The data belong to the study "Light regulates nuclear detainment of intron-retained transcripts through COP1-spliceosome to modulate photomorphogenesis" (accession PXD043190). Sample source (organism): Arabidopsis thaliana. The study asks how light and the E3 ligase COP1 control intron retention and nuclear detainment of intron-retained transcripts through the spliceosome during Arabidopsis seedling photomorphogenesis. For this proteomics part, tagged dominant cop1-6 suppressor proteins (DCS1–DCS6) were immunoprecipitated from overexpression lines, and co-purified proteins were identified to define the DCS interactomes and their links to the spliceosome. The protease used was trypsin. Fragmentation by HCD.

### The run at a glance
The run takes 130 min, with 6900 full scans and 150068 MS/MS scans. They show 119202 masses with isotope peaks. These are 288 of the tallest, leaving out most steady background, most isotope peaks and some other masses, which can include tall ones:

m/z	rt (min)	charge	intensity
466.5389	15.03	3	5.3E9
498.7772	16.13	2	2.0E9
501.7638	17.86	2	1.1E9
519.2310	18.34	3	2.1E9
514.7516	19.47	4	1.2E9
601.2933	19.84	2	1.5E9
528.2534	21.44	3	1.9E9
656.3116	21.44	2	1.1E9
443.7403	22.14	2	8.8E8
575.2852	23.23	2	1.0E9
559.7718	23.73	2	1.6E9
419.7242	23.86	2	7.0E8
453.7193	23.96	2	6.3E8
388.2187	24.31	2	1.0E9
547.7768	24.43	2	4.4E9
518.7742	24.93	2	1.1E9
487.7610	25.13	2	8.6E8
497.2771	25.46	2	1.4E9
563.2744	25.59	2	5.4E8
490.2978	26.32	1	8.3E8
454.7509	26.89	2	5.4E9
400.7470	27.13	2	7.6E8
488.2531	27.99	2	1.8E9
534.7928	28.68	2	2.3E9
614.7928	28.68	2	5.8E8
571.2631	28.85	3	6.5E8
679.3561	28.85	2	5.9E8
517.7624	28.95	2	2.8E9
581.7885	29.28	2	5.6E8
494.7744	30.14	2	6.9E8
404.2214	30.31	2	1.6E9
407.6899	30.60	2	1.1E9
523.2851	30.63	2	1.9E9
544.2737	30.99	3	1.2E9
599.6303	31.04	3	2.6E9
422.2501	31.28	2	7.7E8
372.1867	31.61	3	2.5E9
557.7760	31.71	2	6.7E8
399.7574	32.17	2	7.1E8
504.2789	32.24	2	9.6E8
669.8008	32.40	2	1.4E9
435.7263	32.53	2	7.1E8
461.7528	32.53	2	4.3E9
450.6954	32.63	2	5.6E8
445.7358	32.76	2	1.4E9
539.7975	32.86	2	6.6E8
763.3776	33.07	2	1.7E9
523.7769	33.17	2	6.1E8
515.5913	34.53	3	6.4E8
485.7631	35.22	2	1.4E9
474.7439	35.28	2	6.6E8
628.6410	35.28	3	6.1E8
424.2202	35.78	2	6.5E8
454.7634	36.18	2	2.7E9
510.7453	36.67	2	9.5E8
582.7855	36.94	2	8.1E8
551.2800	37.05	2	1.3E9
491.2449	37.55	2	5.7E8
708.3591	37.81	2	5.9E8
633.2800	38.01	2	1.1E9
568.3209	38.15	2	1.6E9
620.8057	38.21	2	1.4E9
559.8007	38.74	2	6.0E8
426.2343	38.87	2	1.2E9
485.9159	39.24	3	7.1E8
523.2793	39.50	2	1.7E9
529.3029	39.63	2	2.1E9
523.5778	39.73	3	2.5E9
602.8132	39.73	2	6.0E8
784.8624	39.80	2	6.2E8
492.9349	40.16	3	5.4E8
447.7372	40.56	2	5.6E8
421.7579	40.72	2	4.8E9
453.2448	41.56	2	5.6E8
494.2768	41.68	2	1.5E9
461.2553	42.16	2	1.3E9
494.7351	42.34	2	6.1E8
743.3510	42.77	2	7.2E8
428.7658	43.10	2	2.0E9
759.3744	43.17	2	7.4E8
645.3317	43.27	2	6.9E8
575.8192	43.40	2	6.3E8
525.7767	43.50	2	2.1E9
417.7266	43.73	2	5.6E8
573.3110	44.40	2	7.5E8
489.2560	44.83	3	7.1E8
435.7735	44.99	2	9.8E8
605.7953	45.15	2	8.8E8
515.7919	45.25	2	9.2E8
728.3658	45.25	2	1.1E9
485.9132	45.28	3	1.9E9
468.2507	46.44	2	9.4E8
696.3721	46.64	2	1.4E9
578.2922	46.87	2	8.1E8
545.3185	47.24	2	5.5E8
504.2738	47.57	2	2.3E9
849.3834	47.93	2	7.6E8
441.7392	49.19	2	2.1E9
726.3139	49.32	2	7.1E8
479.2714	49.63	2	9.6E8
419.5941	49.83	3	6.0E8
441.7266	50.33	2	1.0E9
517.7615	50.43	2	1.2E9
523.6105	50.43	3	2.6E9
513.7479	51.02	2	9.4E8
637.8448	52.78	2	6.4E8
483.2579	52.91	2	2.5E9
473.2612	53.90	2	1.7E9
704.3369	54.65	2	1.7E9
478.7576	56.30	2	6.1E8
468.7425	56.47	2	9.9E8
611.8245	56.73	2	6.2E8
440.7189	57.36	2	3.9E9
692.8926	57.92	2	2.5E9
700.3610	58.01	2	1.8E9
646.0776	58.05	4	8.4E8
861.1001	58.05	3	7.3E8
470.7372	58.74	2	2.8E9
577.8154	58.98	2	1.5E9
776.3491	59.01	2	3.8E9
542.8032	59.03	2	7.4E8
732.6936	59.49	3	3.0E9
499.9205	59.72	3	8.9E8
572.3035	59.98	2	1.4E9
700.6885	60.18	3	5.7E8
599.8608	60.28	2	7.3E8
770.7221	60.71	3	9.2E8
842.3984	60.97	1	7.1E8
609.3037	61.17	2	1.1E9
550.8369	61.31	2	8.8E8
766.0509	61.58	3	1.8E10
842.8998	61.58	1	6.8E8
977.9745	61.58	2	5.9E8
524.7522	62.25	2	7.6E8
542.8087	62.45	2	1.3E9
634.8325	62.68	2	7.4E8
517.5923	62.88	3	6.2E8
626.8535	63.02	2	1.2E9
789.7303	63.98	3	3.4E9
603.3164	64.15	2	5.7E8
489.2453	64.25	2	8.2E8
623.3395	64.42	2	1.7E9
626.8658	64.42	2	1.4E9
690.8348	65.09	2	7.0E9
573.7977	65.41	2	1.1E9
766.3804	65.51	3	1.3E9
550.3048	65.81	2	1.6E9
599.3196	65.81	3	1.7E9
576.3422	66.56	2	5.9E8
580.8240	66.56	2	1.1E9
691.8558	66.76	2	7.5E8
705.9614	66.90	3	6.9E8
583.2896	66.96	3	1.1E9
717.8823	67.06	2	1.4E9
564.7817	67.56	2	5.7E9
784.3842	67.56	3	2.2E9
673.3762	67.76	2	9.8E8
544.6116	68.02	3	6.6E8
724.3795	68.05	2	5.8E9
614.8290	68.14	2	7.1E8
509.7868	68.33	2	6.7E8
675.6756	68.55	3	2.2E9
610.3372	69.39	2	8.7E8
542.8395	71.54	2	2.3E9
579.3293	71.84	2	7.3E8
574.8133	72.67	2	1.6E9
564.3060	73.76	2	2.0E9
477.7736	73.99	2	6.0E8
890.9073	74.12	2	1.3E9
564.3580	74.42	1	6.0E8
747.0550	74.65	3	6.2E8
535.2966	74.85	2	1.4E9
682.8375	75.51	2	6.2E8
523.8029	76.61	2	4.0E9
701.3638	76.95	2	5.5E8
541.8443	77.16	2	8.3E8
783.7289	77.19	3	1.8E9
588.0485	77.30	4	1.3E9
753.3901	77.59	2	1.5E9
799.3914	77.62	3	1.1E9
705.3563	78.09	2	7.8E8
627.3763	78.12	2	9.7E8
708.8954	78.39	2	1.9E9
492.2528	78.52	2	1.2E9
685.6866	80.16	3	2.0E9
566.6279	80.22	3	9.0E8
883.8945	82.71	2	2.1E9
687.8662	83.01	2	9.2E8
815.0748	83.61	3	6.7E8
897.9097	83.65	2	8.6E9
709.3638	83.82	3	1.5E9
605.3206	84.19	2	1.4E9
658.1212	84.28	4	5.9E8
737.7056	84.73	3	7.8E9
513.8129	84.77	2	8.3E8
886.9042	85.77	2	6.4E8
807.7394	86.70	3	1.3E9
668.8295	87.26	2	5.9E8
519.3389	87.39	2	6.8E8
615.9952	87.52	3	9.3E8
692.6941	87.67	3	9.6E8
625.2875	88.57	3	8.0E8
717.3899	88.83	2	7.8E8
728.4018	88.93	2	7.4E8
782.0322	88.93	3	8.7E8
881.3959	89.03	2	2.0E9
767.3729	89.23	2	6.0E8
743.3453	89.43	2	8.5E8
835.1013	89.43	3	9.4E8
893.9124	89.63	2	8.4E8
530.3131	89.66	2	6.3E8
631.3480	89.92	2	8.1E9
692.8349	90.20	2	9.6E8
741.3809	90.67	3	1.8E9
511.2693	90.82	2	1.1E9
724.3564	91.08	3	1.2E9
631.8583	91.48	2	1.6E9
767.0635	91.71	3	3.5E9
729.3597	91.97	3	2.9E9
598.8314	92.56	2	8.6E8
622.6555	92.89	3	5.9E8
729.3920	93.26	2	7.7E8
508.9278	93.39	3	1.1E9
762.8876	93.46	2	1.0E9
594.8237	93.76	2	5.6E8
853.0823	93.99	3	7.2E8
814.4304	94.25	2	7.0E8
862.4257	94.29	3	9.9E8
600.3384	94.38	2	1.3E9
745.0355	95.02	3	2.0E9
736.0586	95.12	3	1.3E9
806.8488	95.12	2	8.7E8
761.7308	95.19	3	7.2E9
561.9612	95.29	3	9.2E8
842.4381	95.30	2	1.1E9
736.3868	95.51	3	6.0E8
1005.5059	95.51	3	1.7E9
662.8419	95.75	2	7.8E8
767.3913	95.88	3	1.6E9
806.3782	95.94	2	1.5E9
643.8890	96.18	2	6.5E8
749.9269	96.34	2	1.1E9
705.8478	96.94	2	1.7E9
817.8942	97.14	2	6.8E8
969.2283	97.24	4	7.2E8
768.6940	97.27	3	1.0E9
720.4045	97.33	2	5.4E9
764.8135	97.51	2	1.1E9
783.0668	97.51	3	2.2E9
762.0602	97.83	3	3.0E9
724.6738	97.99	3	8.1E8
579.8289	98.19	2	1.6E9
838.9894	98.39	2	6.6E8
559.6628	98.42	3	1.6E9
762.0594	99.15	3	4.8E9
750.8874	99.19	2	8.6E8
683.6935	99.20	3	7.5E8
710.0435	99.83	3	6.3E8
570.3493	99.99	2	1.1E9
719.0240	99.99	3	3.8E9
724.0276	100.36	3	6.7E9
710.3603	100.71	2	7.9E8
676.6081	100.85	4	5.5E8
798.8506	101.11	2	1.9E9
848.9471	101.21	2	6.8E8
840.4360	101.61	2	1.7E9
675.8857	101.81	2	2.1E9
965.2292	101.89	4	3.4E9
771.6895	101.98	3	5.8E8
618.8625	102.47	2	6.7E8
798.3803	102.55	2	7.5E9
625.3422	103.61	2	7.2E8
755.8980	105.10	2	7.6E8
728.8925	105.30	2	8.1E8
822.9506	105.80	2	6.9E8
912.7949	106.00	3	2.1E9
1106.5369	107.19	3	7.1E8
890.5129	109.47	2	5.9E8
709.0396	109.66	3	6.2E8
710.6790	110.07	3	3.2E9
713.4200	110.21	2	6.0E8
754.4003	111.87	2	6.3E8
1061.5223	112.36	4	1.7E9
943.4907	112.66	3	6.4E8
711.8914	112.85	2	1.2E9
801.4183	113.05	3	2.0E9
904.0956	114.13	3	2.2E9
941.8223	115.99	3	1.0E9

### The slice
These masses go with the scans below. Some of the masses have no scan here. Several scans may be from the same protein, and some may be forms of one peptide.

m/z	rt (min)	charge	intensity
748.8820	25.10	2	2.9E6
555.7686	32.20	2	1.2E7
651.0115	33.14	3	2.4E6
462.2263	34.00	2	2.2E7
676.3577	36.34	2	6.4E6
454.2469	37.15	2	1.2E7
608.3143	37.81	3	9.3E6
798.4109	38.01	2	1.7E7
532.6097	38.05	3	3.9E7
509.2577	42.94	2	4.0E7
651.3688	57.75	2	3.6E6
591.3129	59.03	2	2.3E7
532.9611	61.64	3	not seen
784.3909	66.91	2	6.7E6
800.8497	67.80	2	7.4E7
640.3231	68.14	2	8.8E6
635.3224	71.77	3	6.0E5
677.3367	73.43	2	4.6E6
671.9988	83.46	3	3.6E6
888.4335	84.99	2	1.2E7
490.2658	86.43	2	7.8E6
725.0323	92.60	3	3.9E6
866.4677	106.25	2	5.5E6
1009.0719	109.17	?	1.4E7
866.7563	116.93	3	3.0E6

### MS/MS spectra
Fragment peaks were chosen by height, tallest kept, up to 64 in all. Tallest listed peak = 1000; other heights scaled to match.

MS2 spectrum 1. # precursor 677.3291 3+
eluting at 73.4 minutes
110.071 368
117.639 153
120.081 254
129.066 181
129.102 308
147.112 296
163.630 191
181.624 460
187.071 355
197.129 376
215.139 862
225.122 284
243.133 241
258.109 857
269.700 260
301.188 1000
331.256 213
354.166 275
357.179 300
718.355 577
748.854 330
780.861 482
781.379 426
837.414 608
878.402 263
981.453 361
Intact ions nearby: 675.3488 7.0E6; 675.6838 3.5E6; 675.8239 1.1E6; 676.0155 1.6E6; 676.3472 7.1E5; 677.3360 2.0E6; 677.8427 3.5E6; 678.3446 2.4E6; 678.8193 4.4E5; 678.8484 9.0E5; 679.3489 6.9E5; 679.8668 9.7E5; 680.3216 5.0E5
Leading candidate: ADAVLHFGTHGSLEFM[Oxidation]PGK, 0.99
From: Magnesium-chelatase subunit ChlH, chloroplastic (CHLH, Q9FNB0)
What each peak is: y1 (147.112) | y3 (301.188) | y7 (837.414) | y9 (981.453) | y14++ (780.861) | b2 (187.071) | b3 (258.109) | b4 (357.179) | b14++ (718.355) | y1-H2O (129.102) | int. LE-CO (215.139) | int. LE-H2O (225.122) | int. LE (243.133) | imm(H) (110.071) | imm(F) (120.081)

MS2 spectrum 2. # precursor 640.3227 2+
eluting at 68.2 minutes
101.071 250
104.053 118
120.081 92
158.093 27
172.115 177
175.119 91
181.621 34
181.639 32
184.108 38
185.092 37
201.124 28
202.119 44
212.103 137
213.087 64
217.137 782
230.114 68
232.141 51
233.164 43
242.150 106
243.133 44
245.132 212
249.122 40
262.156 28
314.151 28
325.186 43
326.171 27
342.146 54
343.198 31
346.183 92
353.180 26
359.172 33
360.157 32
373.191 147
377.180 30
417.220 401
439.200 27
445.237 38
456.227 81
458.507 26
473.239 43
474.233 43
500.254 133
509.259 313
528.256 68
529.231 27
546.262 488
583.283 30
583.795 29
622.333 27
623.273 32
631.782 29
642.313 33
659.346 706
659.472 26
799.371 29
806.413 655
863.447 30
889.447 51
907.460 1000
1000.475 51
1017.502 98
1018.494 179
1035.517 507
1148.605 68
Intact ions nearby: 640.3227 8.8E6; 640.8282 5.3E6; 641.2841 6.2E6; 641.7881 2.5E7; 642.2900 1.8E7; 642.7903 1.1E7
Leading candidate: MLQTFLEANGR, 0.99
From: Magnesium-chelatase subunit ChlH, chloroplastic (CHLH, Q9FNB0)
What each peak is: y1 (175.119) | y2 (232.141) | y3 (346.183) | y4 (417.220) | y5 (546.262) | y6 (659.346) | y7 (806.413) | y8 (907.460) | y9 (1035.517) | y10 (1148.605) | b2 (245.132) | b3 (373.191) | b4 (474.233) | y1-NH3 (158.093) | y5-H2O (528.256) | y5-NH3 (529.231) | y6-NH3 (642.313) | y8-H2O (889.447) | y9-H2O (1017.502) | y9-NH3 (1018.494) | y9-H2O++ (509.259) | b4-H2O (456.227) | a2 (217.137) | int. QT-CO (202.119) | int. QT-H2O (212.103) | int. QT (230.114) | int. LQ (242.150) | int. LE (243.133) | int. TF (249.122) | int. LQT-H2O (325.186) | int. LQT (343.198) | int. QTF-H2O (359.172) | int. QTF (377.180) | imm(Q) (101.071) | imm(M) (104.053) | imm(F) (120.081)

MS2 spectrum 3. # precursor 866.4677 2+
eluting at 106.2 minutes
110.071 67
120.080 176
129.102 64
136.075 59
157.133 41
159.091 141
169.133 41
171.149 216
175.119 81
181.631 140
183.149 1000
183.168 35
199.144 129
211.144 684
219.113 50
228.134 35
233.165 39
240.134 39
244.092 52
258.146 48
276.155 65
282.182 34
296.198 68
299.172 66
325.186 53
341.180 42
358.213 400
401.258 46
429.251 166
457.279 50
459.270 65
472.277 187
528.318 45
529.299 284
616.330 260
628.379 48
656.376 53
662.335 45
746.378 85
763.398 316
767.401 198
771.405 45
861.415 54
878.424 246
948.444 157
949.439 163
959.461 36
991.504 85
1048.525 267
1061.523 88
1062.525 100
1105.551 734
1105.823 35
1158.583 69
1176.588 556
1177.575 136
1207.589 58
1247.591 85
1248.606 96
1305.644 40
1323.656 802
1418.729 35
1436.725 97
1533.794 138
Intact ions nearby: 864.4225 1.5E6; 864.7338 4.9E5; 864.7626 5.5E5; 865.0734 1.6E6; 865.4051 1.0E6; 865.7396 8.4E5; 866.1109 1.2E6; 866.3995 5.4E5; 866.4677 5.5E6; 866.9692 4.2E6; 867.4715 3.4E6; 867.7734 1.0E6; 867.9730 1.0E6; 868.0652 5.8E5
Leading candidate: VVPIFAGGLDFSGPVEK, 0.99
From: Magnesium-chelatase subunit ChlH, chloroplastic (CHLH, Q9FNB0)
What each peak is: y2 (276.155) | y4 (472.277) | y5 (529.299) | y6 (616.330) | y7 (763.398) | y8 (878.424) | y9 (991.504) | y10 (1048.525) | y11 (1105.551) | y12 (1176.588) | y13 (1323.656) | y13++ (662.335) | y15 (1533.794) | y15++ (767.401) | b2 (199.144) | b3 (296.198) | y1-H2O (129.102) | y2-H2O (258.146) | y7-NH3 (746.378) | y12-H2O (1158.583) | y13-H2O (1305.644) | y14-H2O (1418.729) | a2 (171.149) | int. PI-CO (183.149) | int. PI (211.144) | int. FA (219.113) | int. GGL (228.134) | int. AGGL (299.172) | int. SGPV (341.180) | int. PIF (358.213) | int. PIFA (429.251) | int. VPIF (457.279) | imm(F) (120.080)

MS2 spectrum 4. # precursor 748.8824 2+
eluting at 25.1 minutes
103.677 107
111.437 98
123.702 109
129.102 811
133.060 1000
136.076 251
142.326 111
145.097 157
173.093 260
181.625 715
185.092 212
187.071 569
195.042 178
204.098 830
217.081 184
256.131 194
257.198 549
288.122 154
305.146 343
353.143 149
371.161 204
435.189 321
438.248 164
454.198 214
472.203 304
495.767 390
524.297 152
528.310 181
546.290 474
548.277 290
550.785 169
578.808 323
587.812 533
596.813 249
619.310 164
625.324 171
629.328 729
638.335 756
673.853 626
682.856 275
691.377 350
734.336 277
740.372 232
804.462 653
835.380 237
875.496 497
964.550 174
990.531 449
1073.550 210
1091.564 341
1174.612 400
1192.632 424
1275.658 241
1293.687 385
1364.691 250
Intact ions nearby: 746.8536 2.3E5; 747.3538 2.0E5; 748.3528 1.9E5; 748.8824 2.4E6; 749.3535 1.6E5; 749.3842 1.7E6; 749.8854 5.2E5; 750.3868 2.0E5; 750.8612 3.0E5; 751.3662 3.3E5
Leading candidate: KKPSSYIADTTTAN, 0.99
From: Magnesium-chelatase subunit ChlH, chloroplastic (CHLH, Q9FNB0)
What each peak is: y1 (133.060) | y2 (204.098) | y3 (305.146) | b2 (257.198) | b5 (528.310) | b6 (691.377) | b7 (804.462) | b8 (875.496) | b8++ (438.248) | b9 (990.531) | b9++ (495.767) | b10 (1091.564) | b10++ (546.290) | b11 (1192.632) | b11++ (596.813) | b13 (1364.691) | b13++ (682.856) | y2-NH3 (187.071) | y3-NH3 (288.122) | b10-H2O (1073.550) | b11-H2O (1174.612) | b11-H2O++ (587.812) | b12-H2O (1275.658) | b12-H2O++ (638.335) | b13-H2O++ (673.853) | prec-NH3++ (740.372) | int. TA-CO (145.097) | int. TA (173.093) | int. PS (185.092) | int. DT (217.081) | int. PSSY (435.189) | int. PSSYIA (619.310) | imm(Y) (136.076)

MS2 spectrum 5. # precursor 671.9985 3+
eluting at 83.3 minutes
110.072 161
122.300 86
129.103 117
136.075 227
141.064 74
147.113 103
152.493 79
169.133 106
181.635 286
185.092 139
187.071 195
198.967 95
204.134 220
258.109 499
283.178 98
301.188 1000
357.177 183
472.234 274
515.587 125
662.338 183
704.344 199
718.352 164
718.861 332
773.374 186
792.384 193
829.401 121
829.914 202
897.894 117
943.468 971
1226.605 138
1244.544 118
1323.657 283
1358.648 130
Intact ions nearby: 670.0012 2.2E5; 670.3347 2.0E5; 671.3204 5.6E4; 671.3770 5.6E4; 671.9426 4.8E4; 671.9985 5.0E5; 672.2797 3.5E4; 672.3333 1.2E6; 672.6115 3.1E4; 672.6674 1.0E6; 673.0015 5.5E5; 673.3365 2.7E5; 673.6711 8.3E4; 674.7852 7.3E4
Compared with scan 1, the neutral mass is about 15.99 Da lighter. Shared peaks include that scan's b2, b3, b4, b14++, y1 and y3.
Leading candidate: ADAVLHFGTHGSLEFMPGK, 0.90
From: Magnesium-chelatase subunit ChlH, chloroplastic (CHLH, Q9FNB0)
What each peak is: y1 (147.113) | y2 (204.134) | y3 (301.188) | y13++ (704.344) | b2 (187.071) | b3 (258.109) | b4 (357.177) | b14++ (718.352) | y1-H2O (129.103) | y3-H2O (283.178) | imm(H) (110.072)

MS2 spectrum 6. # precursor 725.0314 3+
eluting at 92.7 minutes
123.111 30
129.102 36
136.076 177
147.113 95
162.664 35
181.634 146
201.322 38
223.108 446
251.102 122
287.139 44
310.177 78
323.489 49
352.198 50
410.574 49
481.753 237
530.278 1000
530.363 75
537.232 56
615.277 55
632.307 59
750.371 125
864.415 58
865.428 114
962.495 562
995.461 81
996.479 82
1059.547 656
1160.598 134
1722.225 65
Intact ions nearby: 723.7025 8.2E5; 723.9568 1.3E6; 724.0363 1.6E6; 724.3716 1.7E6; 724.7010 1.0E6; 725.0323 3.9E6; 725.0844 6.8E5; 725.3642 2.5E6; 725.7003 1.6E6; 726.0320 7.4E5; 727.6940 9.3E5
Leading candidate: SYANTISYLTPPAENAGLYK, 0.90
From: Magnesium-chelatase subunit ChlH, chloroplastic (CHLH, Q9FNB0)
What each peak is: y1 (147.113) | y2 (310.177) | y9 (962.495) | y9++ (481.753) | y10 (1059.547) | y10++ (530.278) | y11 (1160.598) | b2 (251.102) | b5 (537.232) | y1-H2O (129.102) | b6-H2O (632.307) | b9-NH3 (996.479) | a2 (223.108) | imm(Y) (136.076)

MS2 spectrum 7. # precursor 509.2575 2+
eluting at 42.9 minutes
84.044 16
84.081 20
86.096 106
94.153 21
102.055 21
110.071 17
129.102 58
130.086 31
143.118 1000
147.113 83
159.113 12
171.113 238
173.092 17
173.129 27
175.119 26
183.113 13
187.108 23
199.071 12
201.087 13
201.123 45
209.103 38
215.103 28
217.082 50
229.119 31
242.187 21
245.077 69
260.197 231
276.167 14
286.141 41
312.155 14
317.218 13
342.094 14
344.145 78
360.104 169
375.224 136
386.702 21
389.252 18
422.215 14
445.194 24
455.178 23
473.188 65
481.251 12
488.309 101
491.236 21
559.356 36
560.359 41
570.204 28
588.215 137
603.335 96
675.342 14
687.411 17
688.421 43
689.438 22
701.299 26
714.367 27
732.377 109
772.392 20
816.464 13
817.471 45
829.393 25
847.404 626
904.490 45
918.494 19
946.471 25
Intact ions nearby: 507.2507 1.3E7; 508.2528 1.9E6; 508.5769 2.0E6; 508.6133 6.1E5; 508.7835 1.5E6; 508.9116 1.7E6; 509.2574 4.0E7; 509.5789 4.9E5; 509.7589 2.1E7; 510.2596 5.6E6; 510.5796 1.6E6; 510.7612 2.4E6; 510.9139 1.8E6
Leading candidate: unidentified

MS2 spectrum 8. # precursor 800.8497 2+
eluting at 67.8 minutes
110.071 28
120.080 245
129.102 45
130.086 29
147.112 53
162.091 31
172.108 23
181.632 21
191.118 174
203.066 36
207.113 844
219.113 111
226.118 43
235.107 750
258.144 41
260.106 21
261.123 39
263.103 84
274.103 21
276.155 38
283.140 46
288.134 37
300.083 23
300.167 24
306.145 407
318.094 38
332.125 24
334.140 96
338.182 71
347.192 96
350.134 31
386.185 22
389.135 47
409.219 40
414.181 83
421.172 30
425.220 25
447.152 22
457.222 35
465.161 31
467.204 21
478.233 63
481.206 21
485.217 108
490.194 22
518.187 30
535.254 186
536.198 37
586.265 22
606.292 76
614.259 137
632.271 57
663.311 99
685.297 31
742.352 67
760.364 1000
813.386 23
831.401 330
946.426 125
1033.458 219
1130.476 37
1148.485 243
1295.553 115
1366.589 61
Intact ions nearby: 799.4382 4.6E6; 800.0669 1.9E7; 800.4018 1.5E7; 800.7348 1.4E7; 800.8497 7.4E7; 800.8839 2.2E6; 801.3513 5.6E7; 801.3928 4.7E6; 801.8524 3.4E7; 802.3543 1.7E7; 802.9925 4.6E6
Leading candidate: SFAFDSDAPGAGMAEK, 0.99
From: Magnesium-chelatase subunit ChlH, chloroplastic (CHLH, Q9FNB0)
What each peak is: y1 (147.112) | y2 (276.155) | y3 (347.192) | y4 (478.233) | y5 (535.254) | y6 (606.292) | y7 (663.311) | y8 (760.364) | y9 (831.401) | y10 (946.426) | y11 (1033.458) | y12 (1148.485) | y13 (1295.553) | y14 (1366.589) | b2 (235.107) | b3 (306.145) | y1-H2O (129.102) | y1-NH3 (130.086) | y2-H2O (258.144) | y8-H2O (742.352) | y9-H2O (813.386) | y12-H2O (1130.476) | b3-H2O (288.134) | a2 (207.113) | int. FA-CO (191.118) | int. DS (203.066) | int. FA (219.113) | int. APG (226.118) | int. AGM (260.106) | int. FD (263.103) | int. SDA (274.103) | int. PGAG (283.140) | int. DSD-H2O (300.083) | int. DSD (318.094) | int. MAE (332.125) | int. AFD (334.140) | int. FDS (350.134) | int. PGAGM (414.181) | int. AFDS (421.172) | int. FDSD (465.161) | int. FAFD (481.206) | int. PGAGMA (485.217) | imm(F) (120.080)

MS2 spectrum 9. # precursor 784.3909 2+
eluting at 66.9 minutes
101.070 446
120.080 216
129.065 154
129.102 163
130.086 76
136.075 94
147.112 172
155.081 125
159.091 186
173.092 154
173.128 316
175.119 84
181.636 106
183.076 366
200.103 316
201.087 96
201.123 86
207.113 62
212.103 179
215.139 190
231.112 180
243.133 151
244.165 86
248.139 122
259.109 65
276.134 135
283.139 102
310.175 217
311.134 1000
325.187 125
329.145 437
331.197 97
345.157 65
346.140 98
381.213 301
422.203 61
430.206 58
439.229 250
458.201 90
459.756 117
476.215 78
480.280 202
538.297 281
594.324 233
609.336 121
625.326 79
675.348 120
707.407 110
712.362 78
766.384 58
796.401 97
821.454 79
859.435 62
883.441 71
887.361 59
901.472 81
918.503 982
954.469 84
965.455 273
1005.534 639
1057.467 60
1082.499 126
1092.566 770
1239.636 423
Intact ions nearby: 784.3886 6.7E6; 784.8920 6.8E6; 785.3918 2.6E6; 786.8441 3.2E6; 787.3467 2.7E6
Leading candidate: EAQFSSPNLNVAYK, 0.99
From: Magnesium-chelatase subunit ChlH, chloroplastic (CHLH, Q9FNB0)
What each peak is: y1 (147.112) | y2 (310.175) | y3 (381.213) | y4 (480.280) | y5 (594.324) | y6 (707.407) | y7 (821.454) | y8 (918.503) | y8++ (459.756) | y9 (1005.534) | y10 (1092.566) | y11 (1239.636) | b2 (201.087) | b3 (329.145) | b4 (476.215) | y1-H2O (129.102) | y1-NH3 (130.086) | y8-NH3 (901.472) | y12-H2O++ (675.348) | b2-H2O (183.076) | b3-H2O (311.134) | b4-H2O (458.201) | a2 (173.092) | int. AQ (200.103) | int. PN (212.103) | int. QF-CO (248.139) | int. QF (276.134) | int. PNL (325.187) | int. PNLN (439.229) | int. PNLNV (538.297) | int. PNLNVA (609.336) | imm(Q) (101.070) | imm(F) (120.080) | imm(Y) (136.075)

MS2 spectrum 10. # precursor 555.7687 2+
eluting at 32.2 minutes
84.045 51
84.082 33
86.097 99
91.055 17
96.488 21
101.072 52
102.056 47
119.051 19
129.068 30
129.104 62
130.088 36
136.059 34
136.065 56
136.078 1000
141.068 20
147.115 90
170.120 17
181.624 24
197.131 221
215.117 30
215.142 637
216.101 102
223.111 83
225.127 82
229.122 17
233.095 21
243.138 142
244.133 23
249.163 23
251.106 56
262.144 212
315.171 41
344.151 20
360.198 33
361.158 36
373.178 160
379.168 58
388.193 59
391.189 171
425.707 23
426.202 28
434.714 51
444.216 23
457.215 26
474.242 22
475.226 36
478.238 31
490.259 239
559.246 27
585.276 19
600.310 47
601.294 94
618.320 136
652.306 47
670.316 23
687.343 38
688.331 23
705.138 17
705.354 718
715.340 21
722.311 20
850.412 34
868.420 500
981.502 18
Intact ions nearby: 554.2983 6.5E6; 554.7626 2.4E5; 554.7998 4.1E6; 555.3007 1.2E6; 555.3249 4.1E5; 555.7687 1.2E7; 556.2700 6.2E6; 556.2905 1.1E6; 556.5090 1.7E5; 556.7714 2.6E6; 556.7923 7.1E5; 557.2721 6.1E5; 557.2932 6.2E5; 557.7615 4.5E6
Leading candidate: ELYSQVEDK, 0.99
From: Magnesium-chelatase subunit ChlH, chloroplastic (CHLH, Q9FNB0)
What each peak is: y1 (147.115) | y2 (262.144) | y3 (391.189) | y4 (490.259) | y5 (618.320) | y6 (705.354) | y7 (868.420) | y7++ (434.714) | y8 (981.502) | b2 (243.138) | y1-H2O (129.104) | y1-NH3 (130.088) | y2-H2O (244.133) | y3-H2O (373.178) | y5-H2O (600.310) | y5-NH3 (601.294) | y6-H2O (687.343) | y6-NH3 (688.331) | y7-H2O (850.412) | y7-H2O++ (425.707) | y7-NH3++ (426.202) | b2-H2O (225.127) | b3-H2O (388.193) | b4-H2O (475.226) | a1 (102.056) | a2 (215.142) | int. SQ (216.101) | int. YS-CO (223.111) | int. VE (229.122) | int. YS-H2O (233.095) | int. YS (251.106) | int. SQV (315.171) | int. VED (344.151) | int. YSQ-H2O (361.158) | int. YSQ (379.168) | int. SQVE (444.216) | int. YSQV (478.238) | imm(E-H2O) (84.045) | imm(K-NH3) (84.082) | imm(L/I) (86.097) | imm(Q) (101.072) | imm(Y) (136.078)

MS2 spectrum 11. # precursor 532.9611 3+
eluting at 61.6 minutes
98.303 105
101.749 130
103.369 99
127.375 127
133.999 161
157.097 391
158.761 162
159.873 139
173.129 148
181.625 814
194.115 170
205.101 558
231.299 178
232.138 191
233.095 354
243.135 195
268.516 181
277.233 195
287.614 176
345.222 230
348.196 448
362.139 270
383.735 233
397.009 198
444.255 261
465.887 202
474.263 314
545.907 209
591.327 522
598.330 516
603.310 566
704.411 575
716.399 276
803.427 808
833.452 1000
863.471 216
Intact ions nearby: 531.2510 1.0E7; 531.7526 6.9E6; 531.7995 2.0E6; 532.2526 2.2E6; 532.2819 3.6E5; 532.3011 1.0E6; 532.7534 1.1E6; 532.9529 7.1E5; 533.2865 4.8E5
Leading candidate: VNRVEPVSLEELGR, 0.99
From: Magnesium-chelatase subunit ChlH, chloroplastic (CHLH, Q9FNB0)
What each peak is: y2 (232.138) | y3 (345.222) | y4 (474.263) | y5 (603.310) | y6 (716.399) | y7 (803.427) | b5 (598.330) | b6++ (348.196) | b8-H2O (863.471)

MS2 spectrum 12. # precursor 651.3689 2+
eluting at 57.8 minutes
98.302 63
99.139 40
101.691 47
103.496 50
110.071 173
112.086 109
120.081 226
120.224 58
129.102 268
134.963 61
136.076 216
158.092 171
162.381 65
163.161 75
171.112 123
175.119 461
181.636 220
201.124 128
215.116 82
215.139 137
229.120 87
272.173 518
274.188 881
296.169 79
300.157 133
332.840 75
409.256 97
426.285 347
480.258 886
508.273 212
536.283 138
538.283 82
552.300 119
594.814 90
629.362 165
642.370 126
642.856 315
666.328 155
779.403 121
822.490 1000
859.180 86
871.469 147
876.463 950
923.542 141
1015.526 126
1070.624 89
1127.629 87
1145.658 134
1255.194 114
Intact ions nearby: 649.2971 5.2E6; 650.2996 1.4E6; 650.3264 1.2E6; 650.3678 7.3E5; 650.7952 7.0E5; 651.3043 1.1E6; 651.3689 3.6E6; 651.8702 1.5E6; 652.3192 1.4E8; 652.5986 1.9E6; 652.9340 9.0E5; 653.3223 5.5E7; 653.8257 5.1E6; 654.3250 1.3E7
Leading candidate: IGVRPIADTFGR, 0.99
From: Magnesium-chelatase subunit ChlH, chloroplastic (CHLH, Q9FNB0)
What each peak is: y1 (175.119) | y4 (480.258) | y6 (666.328) | y7 (779.403) | y8 (876.463) | b2 (171.112) | b4 (426.285) | b8 (822.490) | b9 (923.542) | b10 (1070.624) | b11 (1127.629) | y1-NH3 (158.092) | y2-NH3 (215.116) | y9-NH3 (1015.526) | y9-NH3++ (508.273) | b4-NH3 (409.256) | prec-H2O++ (642.370) | prec-NH3++ (642.856) | int. IAD (300.157) | imm(R-NH3) (112.086) | imm(F) (120.081)

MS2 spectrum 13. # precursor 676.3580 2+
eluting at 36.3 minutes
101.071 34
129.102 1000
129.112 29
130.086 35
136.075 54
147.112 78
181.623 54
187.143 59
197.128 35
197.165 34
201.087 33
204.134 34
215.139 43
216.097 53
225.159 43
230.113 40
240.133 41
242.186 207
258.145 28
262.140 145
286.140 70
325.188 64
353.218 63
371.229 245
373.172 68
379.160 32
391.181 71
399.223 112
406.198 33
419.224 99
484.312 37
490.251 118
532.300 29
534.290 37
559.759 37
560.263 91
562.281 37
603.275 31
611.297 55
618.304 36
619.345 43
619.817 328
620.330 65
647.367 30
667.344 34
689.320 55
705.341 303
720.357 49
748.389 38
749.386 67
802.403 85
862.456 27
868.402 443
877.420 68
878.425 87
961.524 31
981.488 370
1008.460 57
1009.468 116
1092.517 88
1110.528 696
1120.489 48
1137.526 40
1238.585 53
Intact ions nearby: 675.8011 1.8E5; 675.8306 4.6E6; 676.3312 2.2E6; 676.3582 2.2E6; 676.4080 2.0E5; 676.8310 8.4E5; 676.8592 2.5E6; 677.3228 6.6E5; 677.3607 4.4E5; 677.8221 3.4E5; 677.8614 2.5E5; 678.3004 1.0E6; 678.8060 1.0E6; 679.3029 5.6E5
Against scan 10, this peptide measures about 241.18 Da heavier. Shared peaks include that scan's y1, y2, y3, y4, y6, y7 and y8. Moved by the same mass: scan 10's b2 to 484.312 (b4 here).
Leading candidate: LKELYSQVEDK, 0.99
From: Magnesium-chelatase subunit ChlH, chloroplastic (CHLH, Q9FNB0)
What each peak is: y1 (147.112) | y2 (262.140) | y3 (391.181) | y4 (490.251) | y5 (618.304) | y6 (705.341) | y7 (868.402) | y8 (981.488) | y9 (1110.528) | y10++ (619.817) | b2 (242.186) | b3 (371.229) | b4 (484.312) | b5 (647.367) | b7 (862.456) | b8 (961.524) | y1-H2O (129.102) | y1-NH3 (130.086) | y3-H2O (373.172) | y9-H2O (1092.517) | y10-NH3++ (611.297) | b2-NH3 (225.159) | b3-H2O (353.218) | prec-H2O++ (667.344) | int. SQ (216.097) | int. KE-H2O (240.133) | int. KE (258.145) | int. YSQ (379.160) | int. ELY (406.198) | int. KELY (534.290) | imm(Q) (101.071) | imm(Y) (136.075)
Further peaks fit a co-eluting peptide: ITQMEESISQGK/2 at m/z 675.83, with y2 (204.134) | b2 (215.139) | y4 (419.224) | b5 (603.275) | y8 (877.420) | y9 (1008.460)

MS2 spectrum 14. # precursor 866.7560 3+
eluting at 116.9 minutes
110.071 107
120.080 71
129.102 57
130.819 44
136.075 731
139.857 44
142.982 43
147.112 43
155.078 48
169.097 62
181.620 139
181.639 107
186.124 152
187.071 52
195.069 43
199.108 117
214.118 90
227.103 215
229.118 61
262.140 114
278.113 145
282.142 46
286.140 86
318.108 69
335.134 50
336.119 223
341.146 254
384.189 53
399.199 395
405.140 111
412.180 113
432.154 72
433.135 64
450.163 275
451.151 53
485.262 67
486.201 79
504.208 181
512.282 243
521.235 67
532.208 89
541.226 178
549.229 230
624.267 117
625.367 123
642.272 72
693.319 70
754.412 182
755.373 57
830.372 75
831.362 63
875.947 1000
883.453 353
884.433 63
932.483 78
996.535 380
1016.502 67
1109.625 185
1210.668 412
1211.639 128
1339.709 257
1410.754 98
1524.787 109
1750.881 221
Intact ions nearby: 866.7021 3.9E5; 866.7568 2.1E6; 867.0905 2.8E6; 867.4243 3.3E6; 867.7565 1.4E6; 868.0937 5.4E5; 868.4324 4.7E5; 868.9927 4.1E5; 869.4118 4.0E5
Leading candidate: DGYNVEGLPENAETLIEEIIHDK, 0.99
From: Magnesium-chelatase subunit ChlH, chloroplastic (CHLH, Q9FNB0)
What each peak is: y1 (147.112) | y2 (262.140) | y3 (399.199) | y4 (512.282) | y5 (625.367) | y6 (754.412) | y7 (883.453) | y8 (996.535) | y9 (1109.625) | y10 (1210.668) | y11 (1339.709) | y12 (1410.754) | y13 (1524.787) | y15 (1750.881) | y15++ (875.947) | y16++ (932.483) | b3 (336.119) | b4 (450.163) | b5 (549.229) | y1-H2O (129.102) | y18-H2O++ (1016.502) | b3-H2O (318.108) | b4-H2O (432.154) | b4-NH3 (433.135) | b5-NH3 (532.208) | b8-H2O (830.372) | b8-NH3 (831.362) | a5 (521.235) | int. NV-CO (186.124) | int. EG (187.071) | int. PE-CO (199.108) | int. NV (214.118) | int. PE (227.103) | int. VE (229.118) | int. YN (278.113) | int. VEG (286.140) | int. GYN (335.134) | int. PEN (341.146) | int. PENA (412.180) | int. LIEE (485.262) | int. PENAE (541.226) | int. PENAET (642.272) | imm(H) (110.071) | imm(Y) (136.075)

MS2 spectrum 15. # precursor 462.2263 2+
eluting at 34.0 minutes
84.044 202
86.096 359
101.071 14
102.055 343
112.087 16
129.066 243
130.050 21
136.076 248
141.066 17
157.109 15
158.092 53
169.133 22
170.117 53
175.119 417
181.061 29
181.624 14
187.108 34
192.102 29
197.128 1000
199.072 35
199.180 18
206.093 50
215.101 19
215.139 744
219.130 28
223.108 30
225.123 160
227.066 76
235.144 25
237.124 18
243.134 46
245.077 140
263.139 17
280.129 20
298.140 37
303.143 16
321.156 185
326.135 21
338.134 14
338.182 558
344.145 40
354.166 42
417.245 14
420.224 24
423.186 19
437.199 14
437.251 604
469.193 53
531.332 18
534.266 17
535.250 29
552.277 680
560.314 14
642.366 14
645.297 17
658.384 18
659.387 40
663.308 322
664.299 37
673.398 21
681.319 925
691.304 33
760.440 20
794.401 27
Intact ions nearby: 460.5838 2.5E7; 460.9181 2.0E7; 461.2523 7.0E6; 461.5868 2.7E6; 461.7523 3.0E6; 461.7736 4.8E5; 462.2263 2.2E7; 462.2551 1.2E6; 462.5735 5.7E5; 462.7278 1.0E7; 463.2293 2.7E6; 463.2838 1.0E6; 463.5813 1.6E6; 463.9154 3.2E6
Leading candidate: EIEDVYR, 0.99
From: Magnesium-chelatase subunit ChlH, chloroplastic (CHLH, Q9FNB0)
What each peak is: y1 (175.119) | y2 (338.182) | y3 (437.251) | y4 (552.277) | y5 (681.319) | y6 (794.401) | b2 (243.134) | y1-H2O (157.109) | y1-NH3 (158.092) | y2-NH3 (321.156) | y3-NH3 (420.224) | y4-H2O (534.266) | y4-NH3 (535.250) | y5-H2O (663.308) | y5-NH3 (664.299) | b2-H2O (225.123) | b3-H2O (354.166) | b4-H2O (469.193) | a1 (102.055) | a2 (215.139) | int. DV-CO (187.108) | int. DV (215.101) | int. ED-H2O (227.066) | int. VY-CO (235.144) | int. ED (245.077) | int. VY (263.139) | int. EDV-H2O (326.135) | int. EDV (344.145) | imm(E-H2O) (84.044) | imm(L/I) (86.096) | imm(R-NH3) (112.087) | imm(Y) (136.076)

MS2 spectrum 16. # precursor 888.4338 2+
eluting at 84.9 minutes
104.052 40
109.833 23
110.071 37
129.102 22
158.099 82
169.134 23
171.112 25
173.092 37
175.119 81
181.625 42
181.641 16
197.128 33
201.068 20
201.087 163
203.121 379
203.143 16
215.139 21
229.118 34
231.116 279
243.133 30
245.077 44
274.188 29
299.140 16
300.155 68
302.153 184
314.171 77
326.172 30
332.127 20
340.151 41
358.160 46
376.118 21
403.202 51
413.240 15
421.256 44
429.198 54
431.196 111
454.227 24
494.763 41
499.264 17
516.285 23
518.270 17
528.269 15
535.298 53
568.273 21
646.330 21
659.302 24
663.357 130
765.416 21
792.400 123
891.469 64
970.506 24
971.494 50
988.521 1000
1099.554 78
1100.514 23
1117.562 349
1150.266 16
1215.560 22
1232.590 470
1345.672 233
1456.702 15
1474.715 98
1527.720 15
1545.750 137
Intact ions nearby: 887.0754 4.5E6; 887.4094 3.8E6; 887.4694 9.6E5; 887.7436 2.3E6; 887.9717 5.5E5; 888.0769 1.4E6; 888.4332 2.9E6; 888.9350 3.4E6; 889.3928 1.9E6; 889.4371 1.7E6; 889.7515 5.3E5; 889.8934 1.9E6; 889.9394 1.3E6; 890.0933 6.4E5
Leading candidate: MVAELDEPVEQNFVR, 0.99
From: Magnesium-chelatase subunit ChlH, chloroplastic (CHLH, Q9FNB0)
What each peak is: y1 (175.119) | y2 (274.188) | y3 (421.256) | y4 (535.298) | y5 (663.357) | y6 (792.400) | y7 (891.469) | y8 (988.521) | y8++ (494.763) | y9 (1117.562) | y10 (1232.590) | y11 (1345.672) | y12 (1474.715) | y13 (1545.750) | b2 (231.116) | b3 (302.153) | b4 (431.196) | b6 (659.302) | y4-NH3 (518.270) | y5-NH3 (646.330) | y8-H2O (970.506) | y8-NH3 (971.494) | y9-H2O (1099.554) | y10-NH3 (1215.560) | y12-H2O (1456.702) | a2 (203.121) | a4 (403.202) | int. PV-CO (169.134) | int. VA (171.112) | int. AE-CO (173.092) | int. PV (197.128) | int. AE (201.087) | int. EL-CO (215.139) | int. LD (229.118) | int. EL (243.133) | int. DE (245.077) | int. VAE (300.155) | int. AEL (314.171) | int. EPV (326.172) | int. ELD-H2O (340.151) | int. ELD (358.160) | int. VAEL (413.240) | int. AELD (429.198) | int. PVEQ (454.227) | int. PVEQN (568.273) | imm(M) (104.052)

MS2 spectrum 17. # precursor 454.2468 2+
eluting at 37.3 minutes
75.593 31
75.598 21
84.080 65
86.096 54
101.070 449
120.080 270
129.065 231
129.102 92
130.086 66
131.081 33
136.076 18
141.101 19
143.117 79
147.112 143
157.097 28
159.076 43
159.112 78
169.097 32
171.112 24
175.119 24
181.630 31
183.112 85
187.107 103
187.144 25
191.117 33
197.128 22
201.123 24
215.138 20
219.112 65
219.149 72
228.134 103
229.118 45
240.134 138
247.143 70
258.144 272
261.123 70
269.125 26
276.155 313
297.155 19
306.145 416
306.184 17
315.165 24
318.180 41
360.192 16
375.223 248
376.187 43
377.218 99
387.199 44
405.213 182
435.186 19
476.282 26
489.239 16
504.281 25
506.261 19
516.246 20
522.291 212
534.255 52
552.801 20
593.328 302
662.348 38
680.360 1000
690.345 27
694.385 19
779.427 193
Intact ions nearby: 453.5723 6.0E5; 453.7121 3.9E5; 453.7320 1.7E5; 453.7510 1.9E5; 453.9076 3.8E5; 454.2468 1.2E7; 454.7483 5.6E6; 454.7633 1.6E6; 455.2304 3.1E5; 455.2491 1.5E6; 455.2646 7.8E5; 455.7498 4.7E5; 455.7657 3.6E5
Leading candidate: GAVSAFVEK, 0.99
From: Magnesium-chelatase subunit ChlH, chloroplastic (CHLH, Q9FNB0)
What each peak is: y1 (147.112) | y2 (276.155) | y3 (375.223) | y4 (522.291) | y5 (593.328) | y6 (680.360) | y7 (779.427) | b2 (129.065) | b3 (228.134) | b4 (315.165) | y1-H2O (129.102) | y1-NH3 (130.086) | y2-H2O (258.144) | y4-H2O (504.281) | y6-H2O (662.348) | b4-H2O (297.155) | a2 (101.070) | int. SA-CO (131.081) | int. AV-CO (143.117) | int. SA (159.076) | int. VS-CO (159.112) | int. VS-H2O (169.097) | int. AV (171.112) | int. VS (187.107) | int. AF-CO (191.117) | int. VE-CO (201.123) | int. AF (219.112) | int. FV-CO (219.149) | int. VE (229.118) | int. FV (247.143) | int. SAF (306.145) | int. AFV (318.180) | int. FVE (376.187) | int. VSAF (405.213) | imm(K-NH3) (84.080) | imm(F) (120.080)

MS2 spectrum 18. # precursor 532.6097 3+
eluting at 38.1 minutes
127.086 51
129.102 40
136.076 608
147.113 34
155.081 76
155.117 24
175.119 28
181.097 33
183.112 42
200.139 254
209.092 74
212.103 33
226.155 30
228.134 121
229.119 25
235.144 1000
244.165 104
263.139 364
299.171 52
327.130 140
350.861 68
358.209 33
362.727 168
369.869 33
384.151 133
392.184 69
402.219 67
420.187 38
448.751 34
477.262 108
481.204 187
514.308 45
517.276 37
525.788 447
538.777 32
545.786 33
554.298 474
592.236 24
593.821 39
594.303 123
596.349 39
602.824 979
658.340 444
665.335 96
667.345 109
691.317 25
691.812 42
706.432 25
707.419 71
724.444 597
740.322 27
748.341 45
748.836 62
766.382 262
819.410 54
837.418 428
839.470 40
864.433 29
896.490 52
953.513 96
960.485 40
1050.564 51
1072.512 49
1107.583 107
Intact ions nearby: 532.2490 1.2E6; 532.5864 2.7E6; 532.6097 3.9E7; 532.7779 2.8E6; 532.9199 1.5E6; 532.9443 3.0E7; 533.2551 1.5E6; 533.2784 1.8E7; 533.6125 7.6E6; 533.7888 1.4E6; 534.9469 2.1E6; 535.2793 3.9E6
Leading candidate: YVEPGPGGDPIRNPK, 0.99
From: Magnesium-chelatase subunit ChlH, chloroplastic (CHLH, Q9FNB0)
What each peak is: y1 (147.113) | y2 (244.165) | y3 (358.209) | y4 (514.308) | y6 (724.444) | y6++ (362.727) | y7 (839.470) | y8 (896.490) | y8++ (448.751) | y9 (953.513) | y9++ (477.262) | y10 (1050.564) | y10++ (525.788) | y11 (1107.583) | y11++ (554.298) | y12++ (602.824) | y12+++ (402.219) | y13++ (667.345) | b2 (263.139) | b3 (392.184) | y1-H2O (129.102) | y2-H2O (226.155) | y6-NH3 (707.419) | y10-NH3++ (517.276) | y11-NH3++ (545.786) | y12-H2O++ (593.821) | y13-H2O++ (658.340) | a2 (235.144) | int. PG-CO (127.086) | int. PG (155.081) | int. NP (212.103) | int. VE (229.119) | int. PGGD (327.130) | int. PGPGGD (481.204) | imm(Y) (136.076)
Further peaks fit a co-eluting peptide: NLATASNFAR/2 at m/z 532.78, with y1 (175.119) | b2 (228.134) | b3 (299.171) | y5 (594.303) | y6 (665.335) | y7 (766.382) | y8 (837.418)

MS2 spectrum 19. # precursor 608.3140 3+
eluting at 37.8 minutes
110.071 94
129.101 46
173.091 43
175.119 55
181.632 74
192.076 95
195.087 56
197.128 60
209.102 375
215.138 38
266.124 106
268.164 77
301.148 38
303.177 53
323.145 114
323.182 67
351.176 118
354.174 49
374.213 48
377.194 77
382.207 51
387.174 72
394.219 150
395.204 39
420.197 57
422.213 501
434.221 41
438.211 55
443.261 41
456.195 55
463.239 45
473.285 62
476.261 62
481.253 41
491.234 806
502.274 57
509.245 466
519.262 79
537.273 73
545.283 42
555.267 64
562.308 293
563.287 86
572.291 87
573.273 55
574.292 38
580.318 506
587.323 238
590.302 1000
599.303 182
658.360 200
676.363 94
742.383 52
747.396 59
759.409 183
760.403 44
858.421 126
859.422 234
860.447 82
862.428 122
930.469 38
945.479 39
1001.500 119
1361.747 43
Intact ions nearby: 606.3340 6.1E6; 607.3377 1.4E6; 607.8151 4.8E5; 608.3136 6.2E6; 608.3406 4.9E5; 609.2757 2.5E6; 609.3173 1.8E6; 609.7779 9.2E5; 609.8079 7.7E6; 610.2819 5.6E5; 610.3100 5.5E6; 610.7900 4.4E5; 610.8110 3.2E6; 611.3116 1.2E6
Leading candidate: KPSSYIADTTTANAQVR, 0.99
From: Magnesium-chelatase subunit ChlH, chloroplastic (CHLH, Q9FNB0)
What each peak is: y1 (175.119) | y4 (473.285) | y5 (587.323) | y6 (658.360) | y7 (759.409) | y8 (860.447) | y9++ (481.253) | y11++ (574.292) | b5 (563.287) | b6 (676.363) | b7 (747.396) | b7++ (374.213) | b8 (862.428) | y7-NH3 (742.383) | y8-NH3++ (422.213) | b4-H2O (382.207) | b9-H2O (945.479)

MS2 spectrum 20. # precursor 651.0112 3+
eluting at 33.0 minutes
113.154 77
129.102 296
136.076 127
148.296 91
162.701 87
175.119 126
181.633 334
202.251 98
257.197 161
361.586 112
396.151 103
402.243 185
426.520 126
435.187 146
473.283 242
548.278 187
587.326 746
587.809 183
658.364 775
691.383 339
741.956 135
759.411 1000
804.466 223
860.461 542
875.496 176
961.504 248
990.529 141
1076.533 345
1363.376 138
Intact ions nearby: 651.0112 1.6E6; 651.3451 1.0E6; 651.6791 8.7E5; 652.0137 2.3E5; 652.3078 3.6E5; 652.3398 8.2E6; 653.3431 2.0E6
Against scan 19, the neutral mass is about 128.09 Da heavier. The peaks in common include scan 19's y1, y4, y5, y6, y7 and y8. Moved by the same mass: that scan's b5 to 691.383 (b6 here), b6 to 804.466 (b7 here), b7 to 875.496 (b8 here), b8 to 990.529 (b9 here).
Leading candidate: KKPSSYIADTTTANAQVR, 0.99
From: Magnesium-chelatase subunit ChlH, chloroplastic (CHLH, Q9FNB0)
What each peak is: y1 (175.119) | y3 (402.243) | y4 (473.283) | y5 (587.326) | y6 (658.364) | y7 (759.411) | y8 (860.461) | y9 (961.504) | y10 (1076.533) | b2 (257.197) | b2++ (129.102) | b6 (691.383) | b7 (804.466) | b8 (875.496) | b9 (990.529) | b11-H2O++ (587.809) | int. PSSY (435.187) | imm(Y) (136.076)

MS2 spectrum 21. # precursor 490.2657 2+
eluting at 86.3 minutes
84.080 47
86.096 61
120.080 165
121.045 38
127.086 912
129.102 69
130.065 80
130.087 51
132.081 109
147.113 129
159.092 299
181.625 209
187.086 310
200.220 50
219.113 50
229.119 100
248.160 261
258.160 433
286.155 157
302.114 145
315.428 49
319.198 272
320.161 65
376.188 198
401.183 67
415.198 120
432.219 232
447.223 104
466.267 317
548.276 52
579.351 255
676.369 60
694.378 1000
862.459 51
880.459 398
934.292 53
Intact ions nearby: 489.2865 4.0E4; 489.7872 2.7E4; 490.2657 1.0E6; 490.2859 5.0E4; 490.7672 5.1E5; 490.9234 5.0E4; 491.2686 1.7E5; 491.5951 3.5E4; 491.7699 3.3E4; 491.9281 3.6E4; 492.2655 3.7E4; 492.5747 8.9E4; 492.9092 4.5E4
Leading candidate: VWDLFATK, 0.99
From: T-complex protein 1 subunit theta (CCT8, Q94K05)
What each peak is: y1 (147.113) | y2 (248.160) | y3 (319.198) | y4 (466.267) | y5 (579.351) | y6 (694.378) | y7 (880.459) | b2 (286.155) | b3 (401.183) | y1-H2O (129.102) | y1-NH3 (130.087) | y6-H2O (676.369) | y7-NH3++ (432.219) | a2 (258.160) | int. FA (219.113) | int. DL (229.119) | int. WD (302.114) | int. FAT (320.161) | int. DLF (376.188) | int. WDL (415.198) | int. DLFA (447.223) | imm(K-NH3) (84.080) | imm(L/I) (86.096) | imm(F) (120.080) | imm(W) (159.092)

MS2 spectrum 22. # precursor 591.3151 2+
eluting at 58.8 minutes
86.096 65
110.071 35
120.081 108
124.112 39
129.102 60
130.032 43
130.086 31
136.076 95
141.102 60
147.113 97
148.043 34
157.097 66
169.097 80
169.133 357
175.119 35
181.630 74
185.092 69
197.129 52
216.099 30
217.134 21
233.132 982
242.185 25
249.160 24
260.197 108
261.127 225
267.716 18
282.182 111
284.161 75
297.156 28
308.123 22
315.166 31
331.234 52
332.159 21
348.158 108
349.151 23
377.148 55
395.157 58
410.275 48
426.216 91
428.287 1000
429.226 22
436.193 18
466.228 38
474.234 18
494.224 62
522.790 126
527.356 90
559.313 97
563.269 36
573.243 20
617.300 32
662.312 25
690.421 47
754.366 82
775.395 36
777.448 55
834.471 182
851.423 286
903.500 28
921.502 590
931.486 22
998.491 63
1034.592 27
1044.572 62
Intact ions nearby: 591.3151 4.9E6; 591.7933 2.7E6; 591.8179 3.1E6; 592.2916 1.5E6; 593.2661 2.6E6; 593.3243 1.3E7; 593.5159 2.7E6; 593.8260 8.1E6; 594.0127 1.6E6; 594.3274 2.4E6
Leading candidate: M[Oxidation]ISGSYVPALK, 0.99
From: Magnesium-chelatase subunit ChlH, chloroplastic (CHLH, Q9FNB0)
What each peak is: y1 (147.113) | y2 (260.197) | y3 (331.234) | y4 (428.287) | y5 (527.356) | y6 (690.421) | y7 (777.448) | y8 (834.471) | y9 (921.502) | y10 (1034.592) | b2 (261.127) | b3 (348.158) | y1-H2O (129.102) | y1-NH3 (130.086) | y2-H2O (242.185) | y4-H2O (410.275) | y9-H2O (903.500) | b2-CH4SO (197.129) | b3-CH4SO (284.161) | a2 (233.132) | prec-CH4SO++ (559.313) | int. PA-CO (141.102) | int. PA (169.097) | int. PAL (282.182) | int. GSY (308.123) | int. SGSY (395.157) | imm(L/I) (86.096) | imm(Y) (136.076)

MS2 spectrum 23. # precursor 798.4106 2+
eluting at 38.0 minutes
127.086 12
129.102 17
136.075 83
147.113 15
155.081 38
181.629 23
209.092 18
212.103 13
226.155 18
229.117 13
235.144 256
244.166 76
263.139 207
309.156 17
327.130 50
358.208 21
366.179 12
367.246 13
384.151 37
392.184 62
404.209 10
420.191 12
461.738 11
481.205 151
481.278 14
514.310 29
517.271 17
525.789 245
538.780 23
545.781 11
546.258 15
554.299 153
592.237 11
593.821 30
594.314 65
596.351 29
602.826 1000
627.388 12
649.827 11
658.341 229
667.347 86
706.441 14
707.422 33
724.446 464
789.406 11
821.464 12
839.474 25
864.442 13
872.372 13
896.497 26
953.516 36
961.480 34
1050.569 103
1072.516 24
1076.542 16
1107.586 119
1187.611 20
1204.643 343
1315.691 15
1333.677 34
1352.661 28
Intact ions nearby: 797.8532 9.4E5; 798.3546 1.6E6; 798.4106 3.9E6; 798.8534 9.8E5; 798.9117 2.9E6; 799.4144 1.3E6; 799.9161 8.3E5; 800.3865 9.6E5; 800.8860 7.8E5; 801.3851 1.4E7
Same neutral mass as scan 18, in a different charge state and at about the same time. The peaks in common include that scan's y8, y9, y10, y10++, y11, y11++, y12++ and y13++.
Leading candidate: YVEPGPGGDPIRNPK, 0.99
From: Magnesium-chelatase subunit ChlH, chloroplastic (CHLH, Q9FNB0)
What each peak is: y1 (147.113) | y2 (244.166) | y3 (358.208) | y4 (514.310) | y5 (627.388) | y6 (724.446) | y7 (839.474) | y8 (896.497) | y9 (953.516) | y10 (1050.569) | y10++ (525.789) | y11 (1107.586) | y11++ (554.299) | y12 (1204.643) | y12++ (602.826) | y13 (1333.677) | y13++ (667.347) | b2 (263.139) | b3 (392.184) | b5 (546.258) | b9 (872.372) | b13 (1352.661) | y1-H2O (129.102) | y2-H2O (226.155) | y6-NH3 (707.422) | y7-H2O (821.464) | y10-NH3++ (517.271) | y11-NH3++ (545.781) | y12-NH3 (1187.611) | y12-H2O++ (593.821) | y12-NH3++ (594.314) | y13-H2O++ (658.341) | a2 (235.144) | prec-H2O++ (789.406) | int. PG-CO (127.086) | int. PG (155.081) | int. NP (212.103) | int. VE (229.117) | int. PGPG (309.156) | int. PGGD (327.130) | int. PGPGG (366.179) | int. PIR (367.246) | int. PGPGGD (481.205) | imm(Y) (136.075)

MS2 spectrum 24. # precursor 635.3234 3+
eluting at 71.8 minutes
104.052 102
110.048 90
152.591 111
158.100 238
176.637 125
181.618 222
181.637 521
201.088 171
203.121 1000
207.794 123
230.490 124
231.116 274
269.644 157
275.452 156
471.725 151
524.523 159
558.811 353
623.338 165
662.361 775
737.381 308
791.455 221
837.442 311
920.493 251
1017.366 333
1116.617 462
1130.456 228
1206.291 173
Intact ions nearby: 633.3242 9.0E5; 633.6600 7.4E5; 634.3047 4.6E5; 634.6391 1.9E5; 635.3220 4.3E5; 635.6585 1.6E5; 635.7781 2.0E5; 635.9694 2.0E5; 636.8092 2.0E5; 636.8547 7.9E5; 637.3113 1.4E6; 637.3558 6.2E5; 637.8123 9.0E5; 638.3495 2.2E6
Compared with scan 16, the neutral mass is about 128.10 Da heavier. Recurring here: scan 16's b2. Moved by the same mass, divided by the ion's charge: scan 16's y5 to 791.455 (y6 here), y6 to 920.493 (y7 here), y8 to 1116.617 (y9 here), y8++ to 558.811 (y9++ here).
Leading candidate: MVAELDEPVEQNFVRK, 0.90
From: Magnesium-chelatase subunit ChlH, chloroplastic (CHLH, Q9FNB0)
What each peak is: y6 (791.455) | y7 (920.493) | y9 (1116.617) | y9++ (558.811) | y10++ (623.338) | y12++ (737.381) | y14++ (837.442) | b2 (231.116) | a2 (203.121) | int. AE (201.088) | imm(M) (104.052)

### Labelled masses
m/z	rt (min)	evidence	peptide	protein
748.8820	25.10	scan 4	KKPSSYIADTTTAN	CHLH
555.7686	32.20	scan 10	ELYSQVEDK	CHLH
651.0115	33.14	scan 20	KKPSSYIADTTTANAQVR	CHLH
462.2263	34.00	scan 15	EIEDVYR	CHLH
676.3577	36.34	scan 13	LKELYSQVEDK	CHLH
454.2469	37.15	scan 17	GAVSAFVEK	CHLH
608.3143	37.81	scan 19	KPSSYIADTTTANAQVR	CHLH
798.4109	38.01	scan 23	YVEPGPGGDPIRNPK	CHLH
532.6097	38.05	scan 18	YVEPGPGGDPIRNPK	CHLH
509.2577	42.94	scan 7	unlabelled	-
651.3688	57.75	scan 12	IGVRPIADTFGR	CHLH
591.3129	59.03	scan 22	M[Oxidation]ISGSYVPALK	CHLH
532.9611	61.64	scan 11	VNRVEPVSLEELGR	CHLH
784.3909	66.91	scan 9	EAQFSSPNLNVAYK	CHLH
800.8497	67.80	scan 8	SFAFDSDAPGAGMAEK	CHLH
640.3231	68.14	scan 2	MLQTFLEANGR	CHLH
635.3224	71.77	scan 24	MVAELDEPVEQNFVRK	CHLH
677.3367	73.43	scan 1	ADAVLHFGTHGSLEFM[Oxidation]PGK	CHLH
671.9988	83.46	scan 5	ADAVLHFGTHGSLEFMPGK	CHLH
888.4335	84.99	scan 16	MVAELDEPVEQNFVR	CHLH
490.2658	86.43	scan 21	VWDLFATK	CCT8
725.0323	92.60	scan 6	SYANTISYLTPPAENAGLYK	CHLH
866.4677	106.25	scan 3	VVPIFAGGLDFSGPVEK	CHLH
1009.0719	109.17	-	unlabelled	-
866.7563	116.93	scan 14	DGYNVEGLPENAETLIEEIIHDK	CHLH

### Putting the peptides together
- Scans 1, 2, 3, 4, 5, 6, 8, 9, 10, 11, 12, 13, 14, 15, 16, 17, 18, 19, 20, 22, 23 and 24: 20 peptides of Magnesium-chelatase subunit ChlH, chloroplastic (CHLH, Q9FNB0). These scans cover residues 260-270, 355-371, 537-573, 659-677, 715-734, 855-861, 883-891, 966-980, 1052-1077, 1107-1122, 1178-1193, 1241-1258, 1342-1352 and 1365-1375 of its 1381 residues.